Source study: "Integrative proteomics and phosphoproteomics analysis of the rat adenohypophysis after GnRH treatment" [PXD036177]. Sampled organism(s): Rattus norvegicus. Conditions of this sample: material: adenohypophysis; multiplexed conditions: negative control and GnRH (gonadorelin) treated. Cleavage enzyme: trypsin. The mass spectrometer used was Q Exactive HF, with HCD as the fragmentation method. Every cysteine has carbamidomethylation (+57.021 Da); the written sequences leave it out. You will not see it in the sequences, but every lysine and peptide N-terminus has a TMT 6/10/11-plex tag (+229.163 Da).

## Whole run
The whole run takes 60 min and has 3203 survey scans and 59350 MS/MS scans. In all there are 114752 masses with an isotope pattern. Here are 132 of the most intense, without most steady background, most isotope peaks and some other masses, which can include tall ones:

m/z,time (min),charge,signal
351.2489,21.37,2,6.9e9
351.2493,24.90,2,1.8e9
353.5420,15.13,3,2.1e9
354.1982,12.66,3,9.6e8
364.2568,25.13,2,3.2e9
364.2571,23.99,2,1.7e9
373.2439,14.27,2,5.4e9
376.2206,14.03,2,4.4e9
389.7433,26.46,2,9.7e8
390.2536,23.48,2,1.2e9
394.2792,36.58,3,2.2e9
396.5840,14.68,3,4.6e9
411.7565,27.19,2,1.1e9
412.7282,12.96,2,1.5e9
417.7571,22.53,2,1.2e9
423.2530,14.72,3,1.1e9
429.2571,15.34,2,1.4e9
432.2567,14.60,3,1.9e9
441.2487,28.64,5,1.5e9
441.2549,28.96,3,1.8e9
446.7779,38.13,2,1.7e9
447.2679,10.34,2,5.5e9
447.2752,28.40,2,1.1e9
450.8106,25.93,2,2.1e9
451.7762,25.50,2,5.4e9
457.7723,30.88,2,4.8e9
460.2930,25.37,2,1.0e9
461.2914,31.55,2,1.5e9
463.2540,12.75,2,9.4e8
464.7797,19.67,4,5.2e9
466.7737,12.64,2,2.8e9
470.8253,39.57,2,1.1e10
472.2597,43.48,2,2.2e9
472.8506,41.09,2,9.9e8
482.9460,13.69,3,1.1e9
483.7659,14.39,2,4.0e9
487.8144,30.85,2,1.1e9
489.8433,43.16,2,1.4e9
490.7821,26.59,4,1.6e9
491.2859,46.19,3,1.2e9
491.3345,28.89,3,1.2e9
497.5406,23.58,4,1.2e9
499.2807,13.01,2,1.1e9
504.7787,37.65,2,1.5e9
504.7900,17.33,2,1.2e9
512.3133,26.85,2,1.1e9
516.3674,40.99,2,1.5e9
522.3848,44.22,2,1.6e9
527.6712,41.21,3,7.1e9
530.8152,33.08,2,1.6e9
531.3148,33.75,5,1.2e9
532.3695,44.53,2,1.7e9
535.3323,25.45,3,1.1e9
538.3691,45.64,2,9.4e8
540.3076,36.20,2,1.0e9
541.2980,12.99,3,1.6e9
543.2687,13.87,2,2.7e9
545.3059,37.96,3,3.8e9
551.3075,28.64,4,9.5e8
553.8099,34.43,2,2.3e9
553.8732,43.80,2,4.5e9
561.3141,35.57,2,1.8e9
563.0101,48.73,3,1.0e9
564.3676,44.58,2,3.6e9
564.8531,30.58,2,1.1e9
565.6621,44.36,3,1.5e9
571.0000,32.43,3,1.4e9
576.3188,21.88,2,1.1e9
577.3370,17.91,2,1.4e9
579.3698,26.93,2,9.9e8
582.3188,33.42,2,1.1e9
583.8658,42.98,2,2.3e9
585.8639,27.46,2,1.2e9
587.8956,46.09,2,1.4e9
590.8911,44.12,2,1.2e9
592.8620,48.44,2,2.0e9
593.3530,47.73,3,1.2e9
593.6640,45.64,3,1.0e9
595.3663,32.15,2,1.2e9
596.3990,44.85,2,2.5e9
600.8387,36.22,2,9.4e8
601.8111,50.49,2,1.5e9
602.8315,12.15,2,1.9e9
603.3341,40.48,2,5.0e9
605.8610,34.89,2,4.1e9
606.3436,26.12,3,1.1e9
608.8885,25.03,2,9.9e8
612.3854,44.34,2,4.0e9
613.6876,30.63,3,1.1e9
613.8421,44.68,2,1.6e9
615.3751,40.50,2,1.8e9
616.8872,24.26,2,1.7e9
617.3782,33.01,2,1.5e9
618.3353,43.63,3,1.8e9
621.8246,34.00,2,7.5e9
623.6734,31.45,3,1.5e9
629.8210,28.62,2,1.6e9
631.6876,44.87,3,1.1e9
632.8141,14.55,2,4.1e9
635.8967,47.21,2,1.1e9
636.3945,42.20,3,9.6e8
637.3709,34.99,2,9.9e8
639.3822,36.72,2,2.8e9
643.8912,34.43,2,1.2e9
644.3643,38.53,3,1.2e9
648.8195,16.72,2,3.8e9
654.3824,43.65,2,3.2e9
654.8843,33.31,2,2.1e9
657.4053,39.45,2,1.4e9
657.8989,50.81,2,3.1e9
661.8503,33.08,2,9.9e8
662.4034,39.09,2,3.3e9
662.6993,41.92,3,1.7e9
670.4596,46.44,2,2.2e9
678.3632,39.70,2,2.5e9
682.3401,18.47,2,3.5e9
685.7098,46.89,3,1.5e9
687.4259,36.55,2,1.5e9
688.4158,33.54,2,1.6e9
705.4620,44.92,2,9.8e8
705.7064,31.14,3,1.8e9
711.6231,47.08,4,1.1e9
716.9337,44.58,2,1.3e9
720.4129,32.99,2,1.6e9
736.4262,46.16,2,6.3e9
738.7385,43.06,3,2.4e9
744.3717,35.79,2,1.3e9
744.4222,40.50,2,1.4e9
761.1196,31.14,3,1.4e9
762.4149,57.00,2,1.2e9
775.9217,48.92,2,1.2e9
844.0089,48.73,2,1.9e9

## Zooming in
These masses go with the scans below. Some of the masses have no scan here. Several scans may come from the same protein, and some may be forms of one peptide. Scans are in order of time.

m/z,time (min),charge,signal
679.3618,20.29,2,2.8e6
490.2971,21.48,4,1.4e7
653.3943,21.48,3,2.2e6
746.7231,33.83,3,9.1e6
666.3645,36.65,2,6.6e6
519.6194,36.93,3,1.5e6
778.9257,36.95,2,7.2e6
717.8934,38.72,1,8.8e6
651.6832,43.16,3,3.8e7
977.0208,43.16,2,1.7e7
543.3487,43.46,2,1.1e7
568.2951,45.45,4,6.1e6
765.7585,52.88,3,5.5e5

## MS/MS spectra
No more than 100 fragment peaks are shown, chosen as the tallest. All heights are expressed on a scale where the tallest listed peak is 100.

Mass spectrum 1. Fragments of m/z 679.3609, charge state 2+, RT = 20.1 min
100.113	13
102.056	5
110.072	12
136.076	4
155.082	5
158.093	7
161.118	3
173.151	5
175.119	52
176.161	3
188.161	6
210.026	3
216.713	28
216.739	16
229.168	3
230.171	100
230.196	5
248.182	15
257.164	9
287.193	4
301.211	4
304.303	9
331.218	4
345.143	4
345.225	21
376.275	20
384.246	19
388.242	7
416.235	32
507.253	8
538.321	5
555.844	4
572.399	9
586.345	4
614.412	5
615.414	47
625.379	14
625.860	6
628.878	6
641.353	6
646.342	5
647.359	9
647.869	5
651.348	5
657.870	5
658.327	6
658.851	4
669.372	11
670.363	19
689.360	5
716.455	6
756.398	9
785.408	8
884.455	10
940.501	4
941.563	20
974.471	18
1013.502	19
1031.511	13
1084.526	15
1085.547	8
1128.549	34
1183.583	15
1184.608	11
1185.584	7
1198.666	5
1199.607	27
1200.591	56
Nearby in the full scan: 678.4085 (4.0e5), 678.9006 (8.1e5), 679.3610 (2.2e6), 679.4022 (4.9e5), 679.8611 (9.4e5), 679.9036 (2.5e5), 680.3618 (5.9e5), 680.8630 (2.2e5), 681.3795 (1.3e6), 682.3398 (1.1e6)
Explained peaks:
mz,ion
102.056,imm. E
158.093,y1-NH3
175.119,y1
230.171,cleaved tag
257.164,y2-NH3
345.143,internal-SQE
345.225,y3
384.246,b2
507.253,y10-H2O++
538.321,b4
651.348,b5-H2O
669.372,b5
670.363,precursor-H2O++
689.360,y6
756.398,b6
884.455,b7
974.471,y9
1013.502,b8
1031.511,y10
1084.526,b9
1183.583,b10
Candidate: PGPGMSQEAVR, 99%
Protein: Coiled-coil and C2 domain-containing protein 1A (Cc2d1a, Q66HA5)

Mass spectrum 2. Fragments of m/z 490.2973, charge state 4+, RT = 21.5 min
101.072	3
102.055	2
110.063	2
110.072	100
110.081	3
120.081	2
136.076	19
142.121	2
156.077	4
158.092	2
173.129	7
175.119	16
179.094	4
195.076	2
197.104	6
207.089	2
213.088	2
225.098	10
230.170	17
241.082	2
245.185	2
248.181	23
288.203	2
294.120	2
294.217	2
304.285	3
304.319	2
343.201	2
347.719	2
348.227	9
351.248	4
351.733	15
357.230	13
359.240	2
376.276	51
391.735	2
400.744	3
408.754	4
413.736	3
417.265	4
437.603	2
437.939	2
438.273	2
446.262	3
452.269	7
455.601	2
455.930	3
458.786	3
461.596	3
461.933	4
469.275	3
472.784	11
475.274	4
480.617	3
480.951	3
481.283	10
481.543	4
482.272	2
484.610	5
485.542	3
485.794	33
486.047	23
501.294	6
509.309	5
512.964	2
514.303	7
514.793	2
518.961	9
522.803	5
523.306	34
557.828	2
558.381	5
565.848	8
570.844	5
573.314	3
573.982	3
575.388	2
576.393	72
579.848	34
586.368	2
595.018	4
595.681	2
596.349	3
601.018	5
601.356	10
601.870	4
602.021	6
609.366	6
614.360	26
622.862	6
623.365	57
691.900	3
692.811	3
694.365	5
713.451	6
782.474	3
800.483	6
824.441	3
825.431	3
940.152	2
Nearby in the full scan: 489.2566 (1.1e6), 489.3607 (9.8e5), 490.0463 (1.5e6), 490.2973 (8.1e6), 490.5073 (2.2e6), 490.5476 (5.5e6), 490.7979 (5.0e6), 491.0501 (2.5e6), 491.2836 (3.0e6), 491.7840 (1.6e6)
Explained peaks:
mz,ion
101.072,imm. Q
110.072,imm. H
197.104,internal-SH-CO
207.089,internal-SH-H2O
225.098,internal-SH
230.170,cleaved tag
245.185,y2++
294.217,b1++
343.201,internal-QTL
348.227,y4-H2O++
351.733,b2++
357.230,y4++
376.276,y1
391.735,y5-H2O++
400.744,y5++
408.754,b3++
461.596,b8+++
461.933,b8+++ iso1
472.784,b4++
485.794,precursor-H2O++++
486.047,precursor-NH3++++
514.303,b5-H2O++
514.793,b5-NH3++
523.306,b5++
558.381,y3-H2O
570.844,b6-H2O++
576.393,y3
579.848,b6++
614.360,b7-H2O++
623.365,b7++
691.900,b8++
713.451,y4
782.474,y5-H2O
800.483,y5
Candidate: KDNQTLSHSLK, 99%
Protein: Vesicle transport protein USE1 (Use1, A0A8I6A1D9)

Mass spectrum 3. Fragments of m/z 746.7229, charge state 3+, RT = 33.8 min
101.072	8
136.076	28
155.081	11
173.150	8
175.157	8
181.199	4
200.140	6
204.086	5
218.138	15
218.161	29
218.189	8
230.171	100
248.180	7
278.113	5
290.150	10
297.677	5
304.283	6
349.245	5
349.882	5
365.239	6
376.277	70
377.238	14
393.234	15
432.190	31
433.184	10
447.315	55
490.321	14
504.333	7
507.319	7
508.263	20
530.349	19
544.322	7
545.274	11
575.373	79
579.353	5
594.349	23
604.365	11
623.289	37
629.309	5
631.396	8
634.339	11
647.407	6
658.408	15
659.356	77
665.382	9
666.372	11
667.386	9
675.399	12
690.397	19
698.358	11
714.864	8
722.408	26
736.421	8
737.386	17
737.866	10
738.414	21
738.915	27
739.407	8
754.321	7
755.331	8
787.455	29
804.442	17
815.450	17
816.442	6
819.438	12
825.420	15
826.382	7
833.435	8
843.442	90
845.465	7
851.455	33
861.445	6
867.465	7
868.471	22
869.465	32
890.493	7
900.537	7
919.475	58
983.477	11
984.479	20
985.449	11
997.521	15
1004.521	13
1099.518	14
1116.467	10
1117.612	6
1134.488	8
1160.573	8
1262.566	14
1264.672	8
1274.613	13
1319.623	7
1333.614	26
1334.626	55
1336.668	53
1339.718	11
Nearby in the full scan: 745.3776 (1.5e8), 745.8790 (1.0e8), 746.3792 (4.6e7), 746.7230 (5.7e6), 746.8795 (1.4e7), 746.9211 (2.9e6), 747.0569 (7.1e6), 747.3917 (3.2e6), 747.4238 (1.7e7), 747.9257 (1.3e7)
Explained peaks:
mz,ion
101.072,imm. Q
136.076,imm. Y
230.171,cleaved tag
297.677,y3++
376.277,y1
432.190,internal-PGYN
447.315,y2
530.349,y3-CH4SO
544.322,b3
545.274,internal-PGYNI
594.349,y3
658.408,y4-CH4SO
659.356,b4
698.358,y10++
722.408,y4
787.455,y5-CH4SO
815.450,a6
825.420,b6-H2O
833.435,y5-H2O
843.442,b6
851.455,y5
900.537,y6-CH4SO
997.521,b8
1160.573,b9
1274.613,b10
Candidate: ISNDPSPGYNIEQM[+15.9949]AK, 99%
Protein: tRNA N6-adenosine threonylcarbamoyltransferase (Osgep, Q9WVS2)
Probably mixed in: YDDMASAMK (2+), giving y2 507.319, b2 508.263, b3 623.289, y4 665.382, y5 736.421, y6 867.465

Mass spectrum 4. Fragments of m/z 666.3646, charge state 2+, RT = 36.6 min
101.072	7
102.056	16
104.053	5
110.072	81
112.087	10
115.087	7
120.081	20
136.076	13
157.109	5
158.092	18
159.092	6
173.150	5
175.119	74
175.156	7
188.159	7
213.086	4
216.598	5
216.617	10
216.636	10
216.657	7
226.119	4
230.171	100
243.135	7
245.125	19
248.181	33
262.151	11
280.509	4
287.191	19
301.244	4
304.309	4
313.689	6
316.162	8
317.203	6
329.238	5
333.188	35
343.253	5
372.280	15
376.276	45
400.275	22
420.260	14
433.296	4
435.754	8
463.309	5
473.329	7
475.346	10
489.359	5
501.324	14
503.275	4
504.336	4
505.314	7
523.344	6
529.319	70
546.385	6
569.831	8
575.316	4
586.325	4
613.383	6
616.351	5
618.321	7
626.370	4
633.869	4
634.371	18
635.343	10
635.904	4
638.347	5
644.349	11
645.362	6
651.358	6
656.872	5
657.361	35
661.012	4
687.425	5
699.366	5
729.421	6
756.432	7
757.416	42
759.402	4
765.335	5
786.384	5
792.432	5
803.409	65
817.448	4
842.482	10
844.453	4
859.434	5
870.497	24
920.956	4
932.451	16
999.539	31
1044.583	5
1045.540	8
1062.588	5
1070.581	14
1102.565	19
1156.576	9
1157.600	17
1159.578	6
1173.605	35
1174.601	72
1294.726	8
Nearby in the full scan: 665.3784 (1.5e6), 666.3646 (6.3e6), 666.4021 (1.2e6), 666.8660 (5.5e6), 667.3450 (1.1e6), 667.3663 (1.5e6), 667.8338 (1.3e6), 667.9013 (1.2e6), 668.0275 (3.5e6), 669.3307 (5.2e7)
Explained peaks:
mz,ion
102.056,imm. E
104.053,imm. M
112.087,imm. R-NH3
157.109,y1-H2O
158.092,y1-NH3
175.119,y1
230.171,cleaved tag
243.135,internal-LE
245.125,y2-NH3
262.151,y2
287.191,b1
316.162,y3-NH3
333.188,y3
372.280,a2
400.275,b2
501.324,a3
529.319,b3
575.316,y5
626.370,b4
657.361,precursor-H2O++
729.421,a5
757.416,b5
786.384,y7-NH3
803.409,y7
870.497,b6
932.451,y8
999.539,b7
1045.540,y9
1070.581,b8
1157.600,b9
Candidate: GLEPMLEASR, 99%
Protein: Coiled-coil and C2 domain-containing protein 1A (Cc2d1a, Q66HA5)

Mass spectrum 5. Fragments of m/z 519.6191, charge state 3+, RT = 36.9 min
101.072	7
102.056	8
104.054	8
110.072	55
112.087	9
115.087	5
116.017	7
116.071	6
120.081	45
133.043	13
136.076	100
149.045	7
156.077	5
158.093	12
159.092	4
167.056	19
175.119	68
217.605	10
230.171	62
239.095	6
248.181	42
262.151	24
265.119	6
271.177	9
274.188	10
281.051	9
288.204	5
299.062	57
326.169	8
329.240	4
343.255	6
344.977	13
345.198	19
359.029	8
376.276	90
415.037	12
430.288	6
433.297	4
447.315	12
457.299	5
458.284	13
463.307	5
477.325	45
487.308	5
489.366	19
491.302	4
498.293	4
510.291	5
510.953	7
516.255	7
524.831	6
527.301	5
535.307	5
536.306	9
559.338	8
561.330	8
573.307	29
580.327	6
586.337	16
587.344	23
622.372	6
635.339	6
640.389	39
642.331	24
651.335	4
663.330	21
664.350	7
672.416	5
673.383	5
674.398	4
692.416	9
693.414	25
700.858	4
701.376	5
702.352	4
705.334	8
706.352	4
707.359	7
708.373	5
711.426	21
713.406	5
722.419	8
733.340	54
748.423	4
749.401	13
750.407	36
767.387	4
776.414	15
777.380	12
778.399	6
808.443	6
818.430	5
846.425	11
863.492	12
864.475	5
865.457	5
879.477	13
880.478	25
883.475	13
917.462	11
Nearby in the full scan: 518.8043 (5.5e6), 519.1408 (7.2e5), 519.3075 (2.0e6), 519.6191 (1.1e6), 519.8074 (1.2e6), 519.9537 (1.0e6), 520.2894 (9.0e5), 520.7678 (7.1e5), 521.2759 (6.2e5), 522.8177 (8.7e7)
Explained peaks:
mz,ion
133.043,imm. C(cam)
136.076,imm. Y
230.171,cleaved tag
345.198,b1
376.276,y1
430.288,a2
458.284,b2
477.325,y2
573.307,b3
622.372,y3-H2O
640.389,y3
693.414,y4-H2O
711.426,y4
733.340,b4
818.430,a5
846.425,b5
917.462,b6
Candidate: DIDCIAYTK, 99%
Protein: tRNA N6-adenosine threonylcarbamoyltransferase (Osgep, Q9WVS2)

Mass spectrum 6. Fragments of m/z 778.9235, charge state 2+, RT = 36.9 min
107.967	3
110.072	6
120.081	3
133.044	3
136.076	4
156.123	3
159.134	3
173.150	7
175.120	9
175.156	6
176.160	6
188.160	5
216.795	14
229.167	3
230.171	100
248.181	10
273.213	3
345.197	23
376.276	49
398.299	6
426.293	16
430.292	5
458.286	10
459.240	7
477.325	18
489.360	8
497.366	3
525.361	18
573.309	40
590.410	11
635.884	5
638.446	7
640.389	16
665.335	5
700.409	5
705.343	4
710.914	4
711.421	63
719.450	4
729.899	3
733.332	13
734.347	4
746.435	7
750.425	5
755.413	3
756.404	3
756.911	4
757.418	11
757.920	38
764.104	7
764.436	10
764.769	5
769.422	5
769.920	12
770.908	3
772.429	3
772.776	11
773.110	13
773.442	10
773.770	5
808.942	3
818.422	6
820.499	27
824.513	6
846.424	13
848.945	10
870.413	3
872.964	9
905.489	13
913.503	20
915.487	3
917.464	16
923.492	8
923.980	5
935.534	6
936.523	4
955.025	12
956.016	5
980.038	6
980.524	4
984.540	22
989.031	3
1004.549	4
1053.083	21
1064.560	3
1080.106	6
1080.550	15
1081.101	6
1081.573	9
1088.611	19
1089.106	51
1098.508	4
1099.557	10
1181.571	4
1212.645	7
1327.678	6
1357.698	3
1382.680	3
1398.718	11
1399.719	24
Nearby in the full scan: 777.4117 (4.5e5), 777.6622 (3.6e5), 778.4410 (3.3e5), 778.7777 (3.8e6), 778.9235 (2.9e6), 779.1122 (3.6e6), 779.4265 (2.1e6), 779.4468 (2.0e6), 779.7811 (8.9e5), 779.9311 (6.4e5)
The same neutral mass as scan 5, at another charge and at about the same time. The peaks in common include scan 5's b3, b4, b5, b6, y1, y2, y3 and y4.
Explained peaks:
mz,ion
133.044,imm. C(cam)
136.076,imm. Y
230.171,cleaved tag
345.197,b1
376.276,y1
430.292,a2
458.286,b2
477.325,y2
573.309,b3
640.389,y3
705.343,a4
711.421,y4
733.332,b4
769.920,precursor-H2O++
824.513,y5
846.424,b5
917.464,b6
984.540,y6
1099.557,y7
1181.571,b8
1212.645,y8
Candidate: DIDCIAYTK, 99%
Protein: tRNA N6-adenosine threonylcarbamoyltransferase (Osgep, Q9WVS2)

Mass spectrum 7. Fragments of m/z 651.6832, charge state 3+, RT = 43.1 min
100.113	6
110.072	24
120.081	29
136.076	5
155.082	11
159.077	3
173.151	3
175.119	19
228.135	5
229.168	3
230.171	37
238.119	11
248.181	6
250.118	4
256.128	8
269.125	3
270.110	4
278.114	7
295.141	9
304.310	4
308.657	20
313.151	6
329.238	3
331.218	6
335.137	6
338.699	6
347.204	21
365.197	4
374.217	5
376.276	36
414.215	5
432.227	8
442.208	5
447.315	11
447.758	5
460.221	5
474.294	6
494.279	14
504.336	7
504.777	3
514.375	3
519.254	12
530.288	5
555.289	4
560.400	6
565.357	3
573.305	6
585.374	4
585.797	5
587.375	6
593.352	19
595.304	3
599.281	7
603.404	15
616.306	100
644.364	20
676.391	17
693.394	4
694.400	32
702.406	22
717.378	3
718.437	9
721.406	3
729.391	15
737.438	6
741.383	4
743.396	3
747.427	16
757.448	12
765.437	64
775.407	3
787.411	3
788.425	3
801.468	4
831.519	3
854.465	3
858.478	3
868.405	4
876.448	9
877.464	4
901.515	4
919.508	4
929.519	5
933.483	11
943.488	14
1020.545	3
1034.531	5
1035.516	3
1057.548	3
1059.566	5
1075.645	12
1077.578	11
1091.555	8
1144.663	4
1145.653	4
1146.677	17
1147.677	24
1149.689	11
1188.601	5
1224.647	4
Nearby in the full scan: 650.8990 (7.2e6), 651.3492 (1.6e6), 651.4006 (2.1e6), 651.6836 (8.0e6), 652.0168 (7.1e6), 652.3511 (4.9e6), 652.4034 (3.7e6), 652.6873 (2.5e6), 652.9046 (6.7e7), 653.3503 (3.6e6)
Explained peaks:
mz,ion
120.081,imm. F
136.076,imm. Y
155.082,internal-PG
159.077,internal-GT
175.119,y1
230.171,cleaved tag
238.119,internal-PGT-H2O
256.128,internal-PGT
270.110,internal-PGD
308.657,y6++
313.151,internal-PGTG
331.218,b1
347.204,y3
365.197,y7++
460.221,internal-PGTGF
494.279,b2
519.254,y5
565.357,a3
573.305,internal-PGTGFL
585.797,y12-H2O++
593.352,b3
599.281,y6-NH3
616.306,y6
676.391,b4-H2O
694.400,b4
729.391,y7
737.438,a5
747.427,b5-H2O
765.437,b5
876.448,y8
919.508,b7
933.483,y9
1034.531,y10
1059.566,b9-H2O
1077.578,b9
1091.555,y11
1188.601,y12
1224.647,b10
Candidate: TYVTAPGTGFLPGDTAR, 99%
Protein: tRNA N6-adenosine threonylcarbamoyltransferase (Osgep, Q9WVS2)

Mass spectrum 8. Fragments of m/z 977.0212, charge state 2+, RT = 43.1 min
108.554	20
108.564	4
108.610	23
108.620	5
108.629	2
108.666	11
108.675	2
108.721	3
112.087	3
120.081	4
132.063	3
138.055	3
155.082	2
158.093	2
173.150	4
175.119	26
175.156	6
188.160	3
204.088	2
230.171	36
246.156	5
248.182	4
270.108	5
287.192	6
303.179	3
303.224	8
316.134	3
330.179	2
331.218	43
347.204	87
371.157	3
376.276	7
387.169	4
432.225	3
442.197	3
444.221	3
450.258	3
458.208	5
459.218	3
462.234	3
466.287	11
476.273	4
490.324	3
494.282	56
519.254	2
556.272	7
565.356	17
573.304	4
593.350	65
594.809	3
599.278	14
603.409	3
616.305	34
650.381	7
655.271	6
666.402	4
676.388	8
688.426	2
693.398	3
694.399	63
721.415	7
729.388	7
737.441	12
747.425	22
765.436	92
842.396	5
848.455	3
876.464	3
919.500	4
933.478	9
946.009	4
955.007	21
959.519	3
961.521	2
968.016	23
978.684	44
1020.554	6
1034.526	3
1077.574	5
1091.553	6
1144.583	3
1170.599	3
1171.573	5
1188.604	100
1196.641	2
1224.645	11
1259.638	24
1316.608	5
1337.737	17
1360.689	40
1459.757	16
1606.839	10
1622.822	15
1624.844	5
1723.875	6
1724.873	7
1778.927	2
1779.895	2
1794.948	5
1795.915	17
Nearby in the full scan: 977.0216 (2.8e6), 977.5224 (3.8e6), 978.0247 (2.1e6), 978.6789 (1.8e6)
Same neutral mass as scan 7, in a different charge state and at about the same time. The peaks in common include that scan's y5, y6, y7, y8, y9, y10, y11 and y12.
Explained peaks:
mz,ion
112.087,imm. R-NH3
120.081,imm. F
155.082,internal-PG
158.093,y1-NH3
175.119,y1
230.171,cleaved tag
246.156,y2
270.108,internal-PGD
303.224,a1
330.179,y3-NH3
331.218,b1
347.204,y3
371.157,internal-PGDT
442.197,internal-PGDTA
444.221,y4-H2O
462.234,y4
466.287,a2
476.273,b2-H2O
494.282,b2
519.254,y5
565.356,a3
573.304,internal-PGTGFL
593.350,b3
594.809,y12++
599.278,y6-NH3
616.305,y6
666.402,a4
676.388,b4-H2O
694.399,b4
729.388,y7
737.441,a5
747.425,b5-H2O
765.436,b5
876.464,y8
919.500,b7
933.478,y9
968.016,precursor-H2O++
1020.554,b8
1034.526,y10
1077.574,b9
1091.553,y11
1170.599,y12-H2O
1171.573,y12-NH3
1188.604,y12
1224.645,b10
1259.638,y13
1337.737,b11
1360.689,y14
1459.757,y15
1606.839,b14
1622.822,y16
1778.927,b16
Candidate: TYVTAPGTGFLPGDTAR, 99%
Protein: tRNA N6-adenosine threonylcarbamoyltransferase (Osgep, Q9WVS2)

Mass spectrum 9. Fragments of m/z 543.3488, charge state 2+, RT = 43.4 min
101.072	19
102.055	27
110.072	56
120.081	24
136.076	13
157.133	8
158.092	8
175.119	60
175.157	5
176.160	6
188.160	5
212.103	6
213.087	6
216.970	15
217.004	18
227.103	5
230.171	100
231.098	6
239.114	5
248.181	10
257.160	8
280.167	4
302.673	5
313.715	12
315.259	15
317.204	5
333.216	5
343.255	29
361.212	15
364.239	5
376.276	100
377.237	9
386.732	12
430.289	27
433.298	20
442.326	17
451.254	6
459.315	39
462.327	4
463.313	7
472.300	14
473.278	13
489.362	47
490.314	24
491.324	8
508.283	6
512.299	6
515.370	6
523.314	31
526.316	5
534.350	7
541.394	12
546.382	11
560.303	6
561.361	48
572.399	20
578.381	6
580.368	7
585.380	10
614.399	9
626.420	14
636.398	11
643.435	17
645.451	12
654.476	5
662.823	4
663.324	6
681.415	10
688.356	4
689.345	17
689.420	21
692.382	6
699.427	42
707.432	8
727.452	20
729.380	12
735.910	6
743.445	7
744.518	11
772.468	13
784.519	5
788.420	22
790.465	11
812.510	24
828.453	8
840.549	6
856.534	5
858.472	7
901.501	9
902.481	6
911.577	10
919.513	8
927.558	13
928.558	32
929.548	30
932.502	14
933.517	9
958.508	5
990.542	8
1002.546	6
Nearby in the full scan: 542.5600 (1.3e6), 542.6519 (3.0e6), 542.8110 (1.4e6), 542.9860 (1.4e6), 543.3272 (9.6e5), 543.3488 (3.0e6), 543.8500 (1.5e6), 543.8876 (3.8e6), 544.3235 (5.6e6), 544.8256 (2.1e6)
Explained peaks:
mz,ion
102.055,imm. E
158.092,y1-NH3
175.119,y1
230.171,cleaved tag
257.160,y2-NH3
315.259,a1
343.255,b1
472.300,b2
534.350,precursor-H2O++
585.380,b3
614.399,y5
681.415,b4-H2O
699.427,b4
743.445,y6
784.519,a5
812.510,b5
911.577,b6
Candidate: LELNLVR, 95%
Protein: Vesicle transport protein USE1 (Use1, A0A8I6A1D9)
Probably mixed in: MAQEVLTHLK (3+), giving y1 376.276, y2 489.362, y3 626.420, b5 788.420, y5 840.549, b6 901.501, b7 1002.546

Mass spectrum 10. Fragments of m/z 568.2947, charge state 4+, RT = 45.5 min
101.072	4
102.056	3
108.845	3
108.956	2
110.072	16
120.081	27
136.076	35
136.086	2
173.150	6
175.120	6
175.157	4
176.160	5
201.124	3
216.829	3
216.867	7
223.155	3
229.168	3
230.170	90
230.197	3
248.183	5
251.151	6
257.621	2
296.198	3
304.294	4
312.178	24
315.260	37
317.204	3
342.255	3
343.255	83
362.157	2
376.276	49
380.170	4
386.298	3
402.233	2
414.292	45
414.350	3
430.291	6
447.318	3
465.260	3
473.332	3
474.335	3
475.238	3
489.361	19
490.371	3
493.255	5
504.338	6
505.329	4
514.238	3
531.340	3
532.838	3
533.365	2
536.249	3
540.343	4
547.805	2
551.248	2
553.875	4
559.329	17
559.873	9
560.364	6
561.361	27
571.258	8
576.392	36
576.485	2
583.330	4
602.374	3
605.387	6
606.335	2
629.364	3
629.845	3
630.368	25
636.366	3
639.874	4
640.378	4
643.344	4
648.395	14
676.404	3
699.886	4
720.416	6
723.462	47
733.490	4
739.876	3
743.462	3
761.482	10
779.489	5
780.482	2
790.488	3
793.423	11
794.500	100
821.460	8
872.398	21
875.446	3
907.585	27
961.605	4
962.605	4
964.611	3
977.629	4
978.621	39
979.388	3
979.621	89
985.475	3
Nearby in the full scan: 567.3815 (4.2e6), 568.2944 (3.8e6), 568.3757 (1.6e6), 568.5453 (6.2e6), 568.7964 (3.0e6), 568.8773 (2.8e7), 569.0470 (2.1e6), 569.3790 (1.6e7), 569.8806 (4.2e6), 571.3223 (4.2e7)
Explained peaks:
mz,ion
101.072,imm. Q
102.056,imm. E
110.072,imm. H
120.081,imm. F
136.076,imm. Y
175.120,y1
230.170,cleaved tag
257.621,y4++
312.178,y2
317.204,b1
430.291,b2
493.255,y9++
514.238,y4
531.340,a3
559.329,b3
571.258,y5
602.374,a4
630.368,b4
643.344,b9++
699.886,b10++
793.423,b5
872.398,y8
985.475,y9
Candidate: SLEAYLNQHLPGFGSDHR, 99%
Protein: Acyl-CoA dehydrogenase family member 11 (Acad11, B3DMA2)

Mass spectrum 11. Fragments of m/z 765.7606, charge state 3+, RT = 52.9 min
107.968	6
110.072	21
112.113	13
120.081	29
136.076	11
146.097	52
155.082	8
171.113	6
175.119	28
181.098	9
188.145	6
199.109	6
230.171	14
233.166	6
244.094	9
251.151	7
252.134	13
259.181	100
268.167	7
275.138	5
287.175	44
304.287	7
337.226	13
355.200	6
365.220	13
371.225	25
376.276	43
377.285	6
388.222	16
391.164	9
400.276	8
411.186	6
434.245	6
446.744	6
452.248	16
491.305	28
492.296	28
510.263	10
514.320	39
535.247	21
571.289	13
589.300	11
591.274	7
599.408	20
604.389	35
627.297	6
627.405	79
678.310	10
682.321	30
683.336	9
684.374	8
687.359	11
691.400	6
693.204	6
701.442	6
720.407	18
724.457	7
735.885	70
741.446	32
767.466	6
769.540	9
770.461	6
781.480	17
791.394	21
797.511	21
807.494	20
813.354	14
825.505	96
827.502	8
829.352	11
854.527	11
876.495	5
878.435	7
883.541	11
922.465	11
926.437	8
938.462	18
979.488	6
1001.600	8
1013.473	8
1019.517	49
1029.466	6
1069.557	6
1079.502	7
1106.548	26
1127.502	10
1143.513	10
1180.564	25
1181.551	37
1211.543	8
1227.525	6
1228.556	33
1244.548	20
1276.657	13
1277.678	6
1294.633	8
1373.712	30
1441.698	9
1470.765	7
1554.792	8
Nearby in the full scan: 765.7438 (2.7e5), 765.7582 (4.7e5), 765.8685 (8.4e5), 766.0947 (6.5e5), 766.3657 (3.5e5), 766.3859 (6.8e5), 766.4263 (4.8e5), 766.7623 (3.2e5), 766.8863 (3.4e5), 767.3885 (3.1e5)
Explained peaks:
mz,ion
120.081,imm. F
175.119,y1
230.171,cleaved tag
252.134,internal-PPG
268.167,internal-PGL
355.200,internal-PGLS
365.220,internal-PPGL
400.276,b2
452.248,internal-PPGLS
492.296,y4
510.263,y9++
514.320,b3
599.408,a4
627.405,b4
687.359,y13++
720.407,y6
724.457,b5
735.885,y14++
797.511,a6
807.494,b6-H2O
825.505,b6
922.465,y8
1001.600,b8-H2O
1019.517,y9
1106.548,y10
1276.657,y12
1373.712,y13
1470.765,y14
1554.792,y15-NH3
Candidate: GINLPTPPGLSPSDLDAFVR, 99%
Protein: Coiled-coil and C2 domain-containing protein 1A (Cc2d1a, Q66HA5)

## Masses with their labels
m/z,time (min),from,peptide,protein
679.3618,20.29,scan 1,PGPGMSQEAVR,Cc2d1a
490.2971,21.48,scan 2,KDNQTLSHSLK,Use1
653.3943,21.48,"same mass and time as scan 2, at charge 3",KDNQTLSHSLK,Use1
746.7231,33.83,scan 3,ISNDPSPGYNIEQM[+15.9949]AK,Osgep
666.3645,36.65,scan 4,GLEPMLEASR,Cc2d1a
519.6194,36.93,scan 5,DIDCIAYTK,Osgep
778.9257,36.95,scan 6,DIDCIAYTK,Osgep
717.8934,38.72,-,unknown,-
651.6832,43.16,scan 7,TYVTAPGTGFLPGDTAR,Osgep
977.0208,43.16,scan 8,TYVTAPGTGFLPGDTAR,Osgep
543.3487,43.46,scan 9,LELNLVR,Use1
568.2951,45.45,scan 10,SLEAYLNQHLPGFGSDHR,Acad11
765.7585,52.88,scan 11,GINLPTPPGLSPSDLDAFVR,Cc2d1a

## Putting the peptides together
- Scans 1, 4 and 11: 3 peptides of Coiled-coil and C2 domain-containing protein 1A (Cc2d1a, Q66HA5). These scans cover residues 520-529, 555-565 and 655-674 of its 941 residues.
- Scans 2 and 9: 2 peptides of Vesicle transport protein USE1 (Use1, A0A8I6A1D9). These scans cover residues 26-32 and 216-226 of its 279 residues.
- Scans 3, 5, 6, 7 and 8: 3 peptides of tRNA N6-adenosine threonylcarbamoyltransferase (Osgep, Q9WVS2). These scans cover residues 31-47, 70-78 and 170-185 of its 335 residues.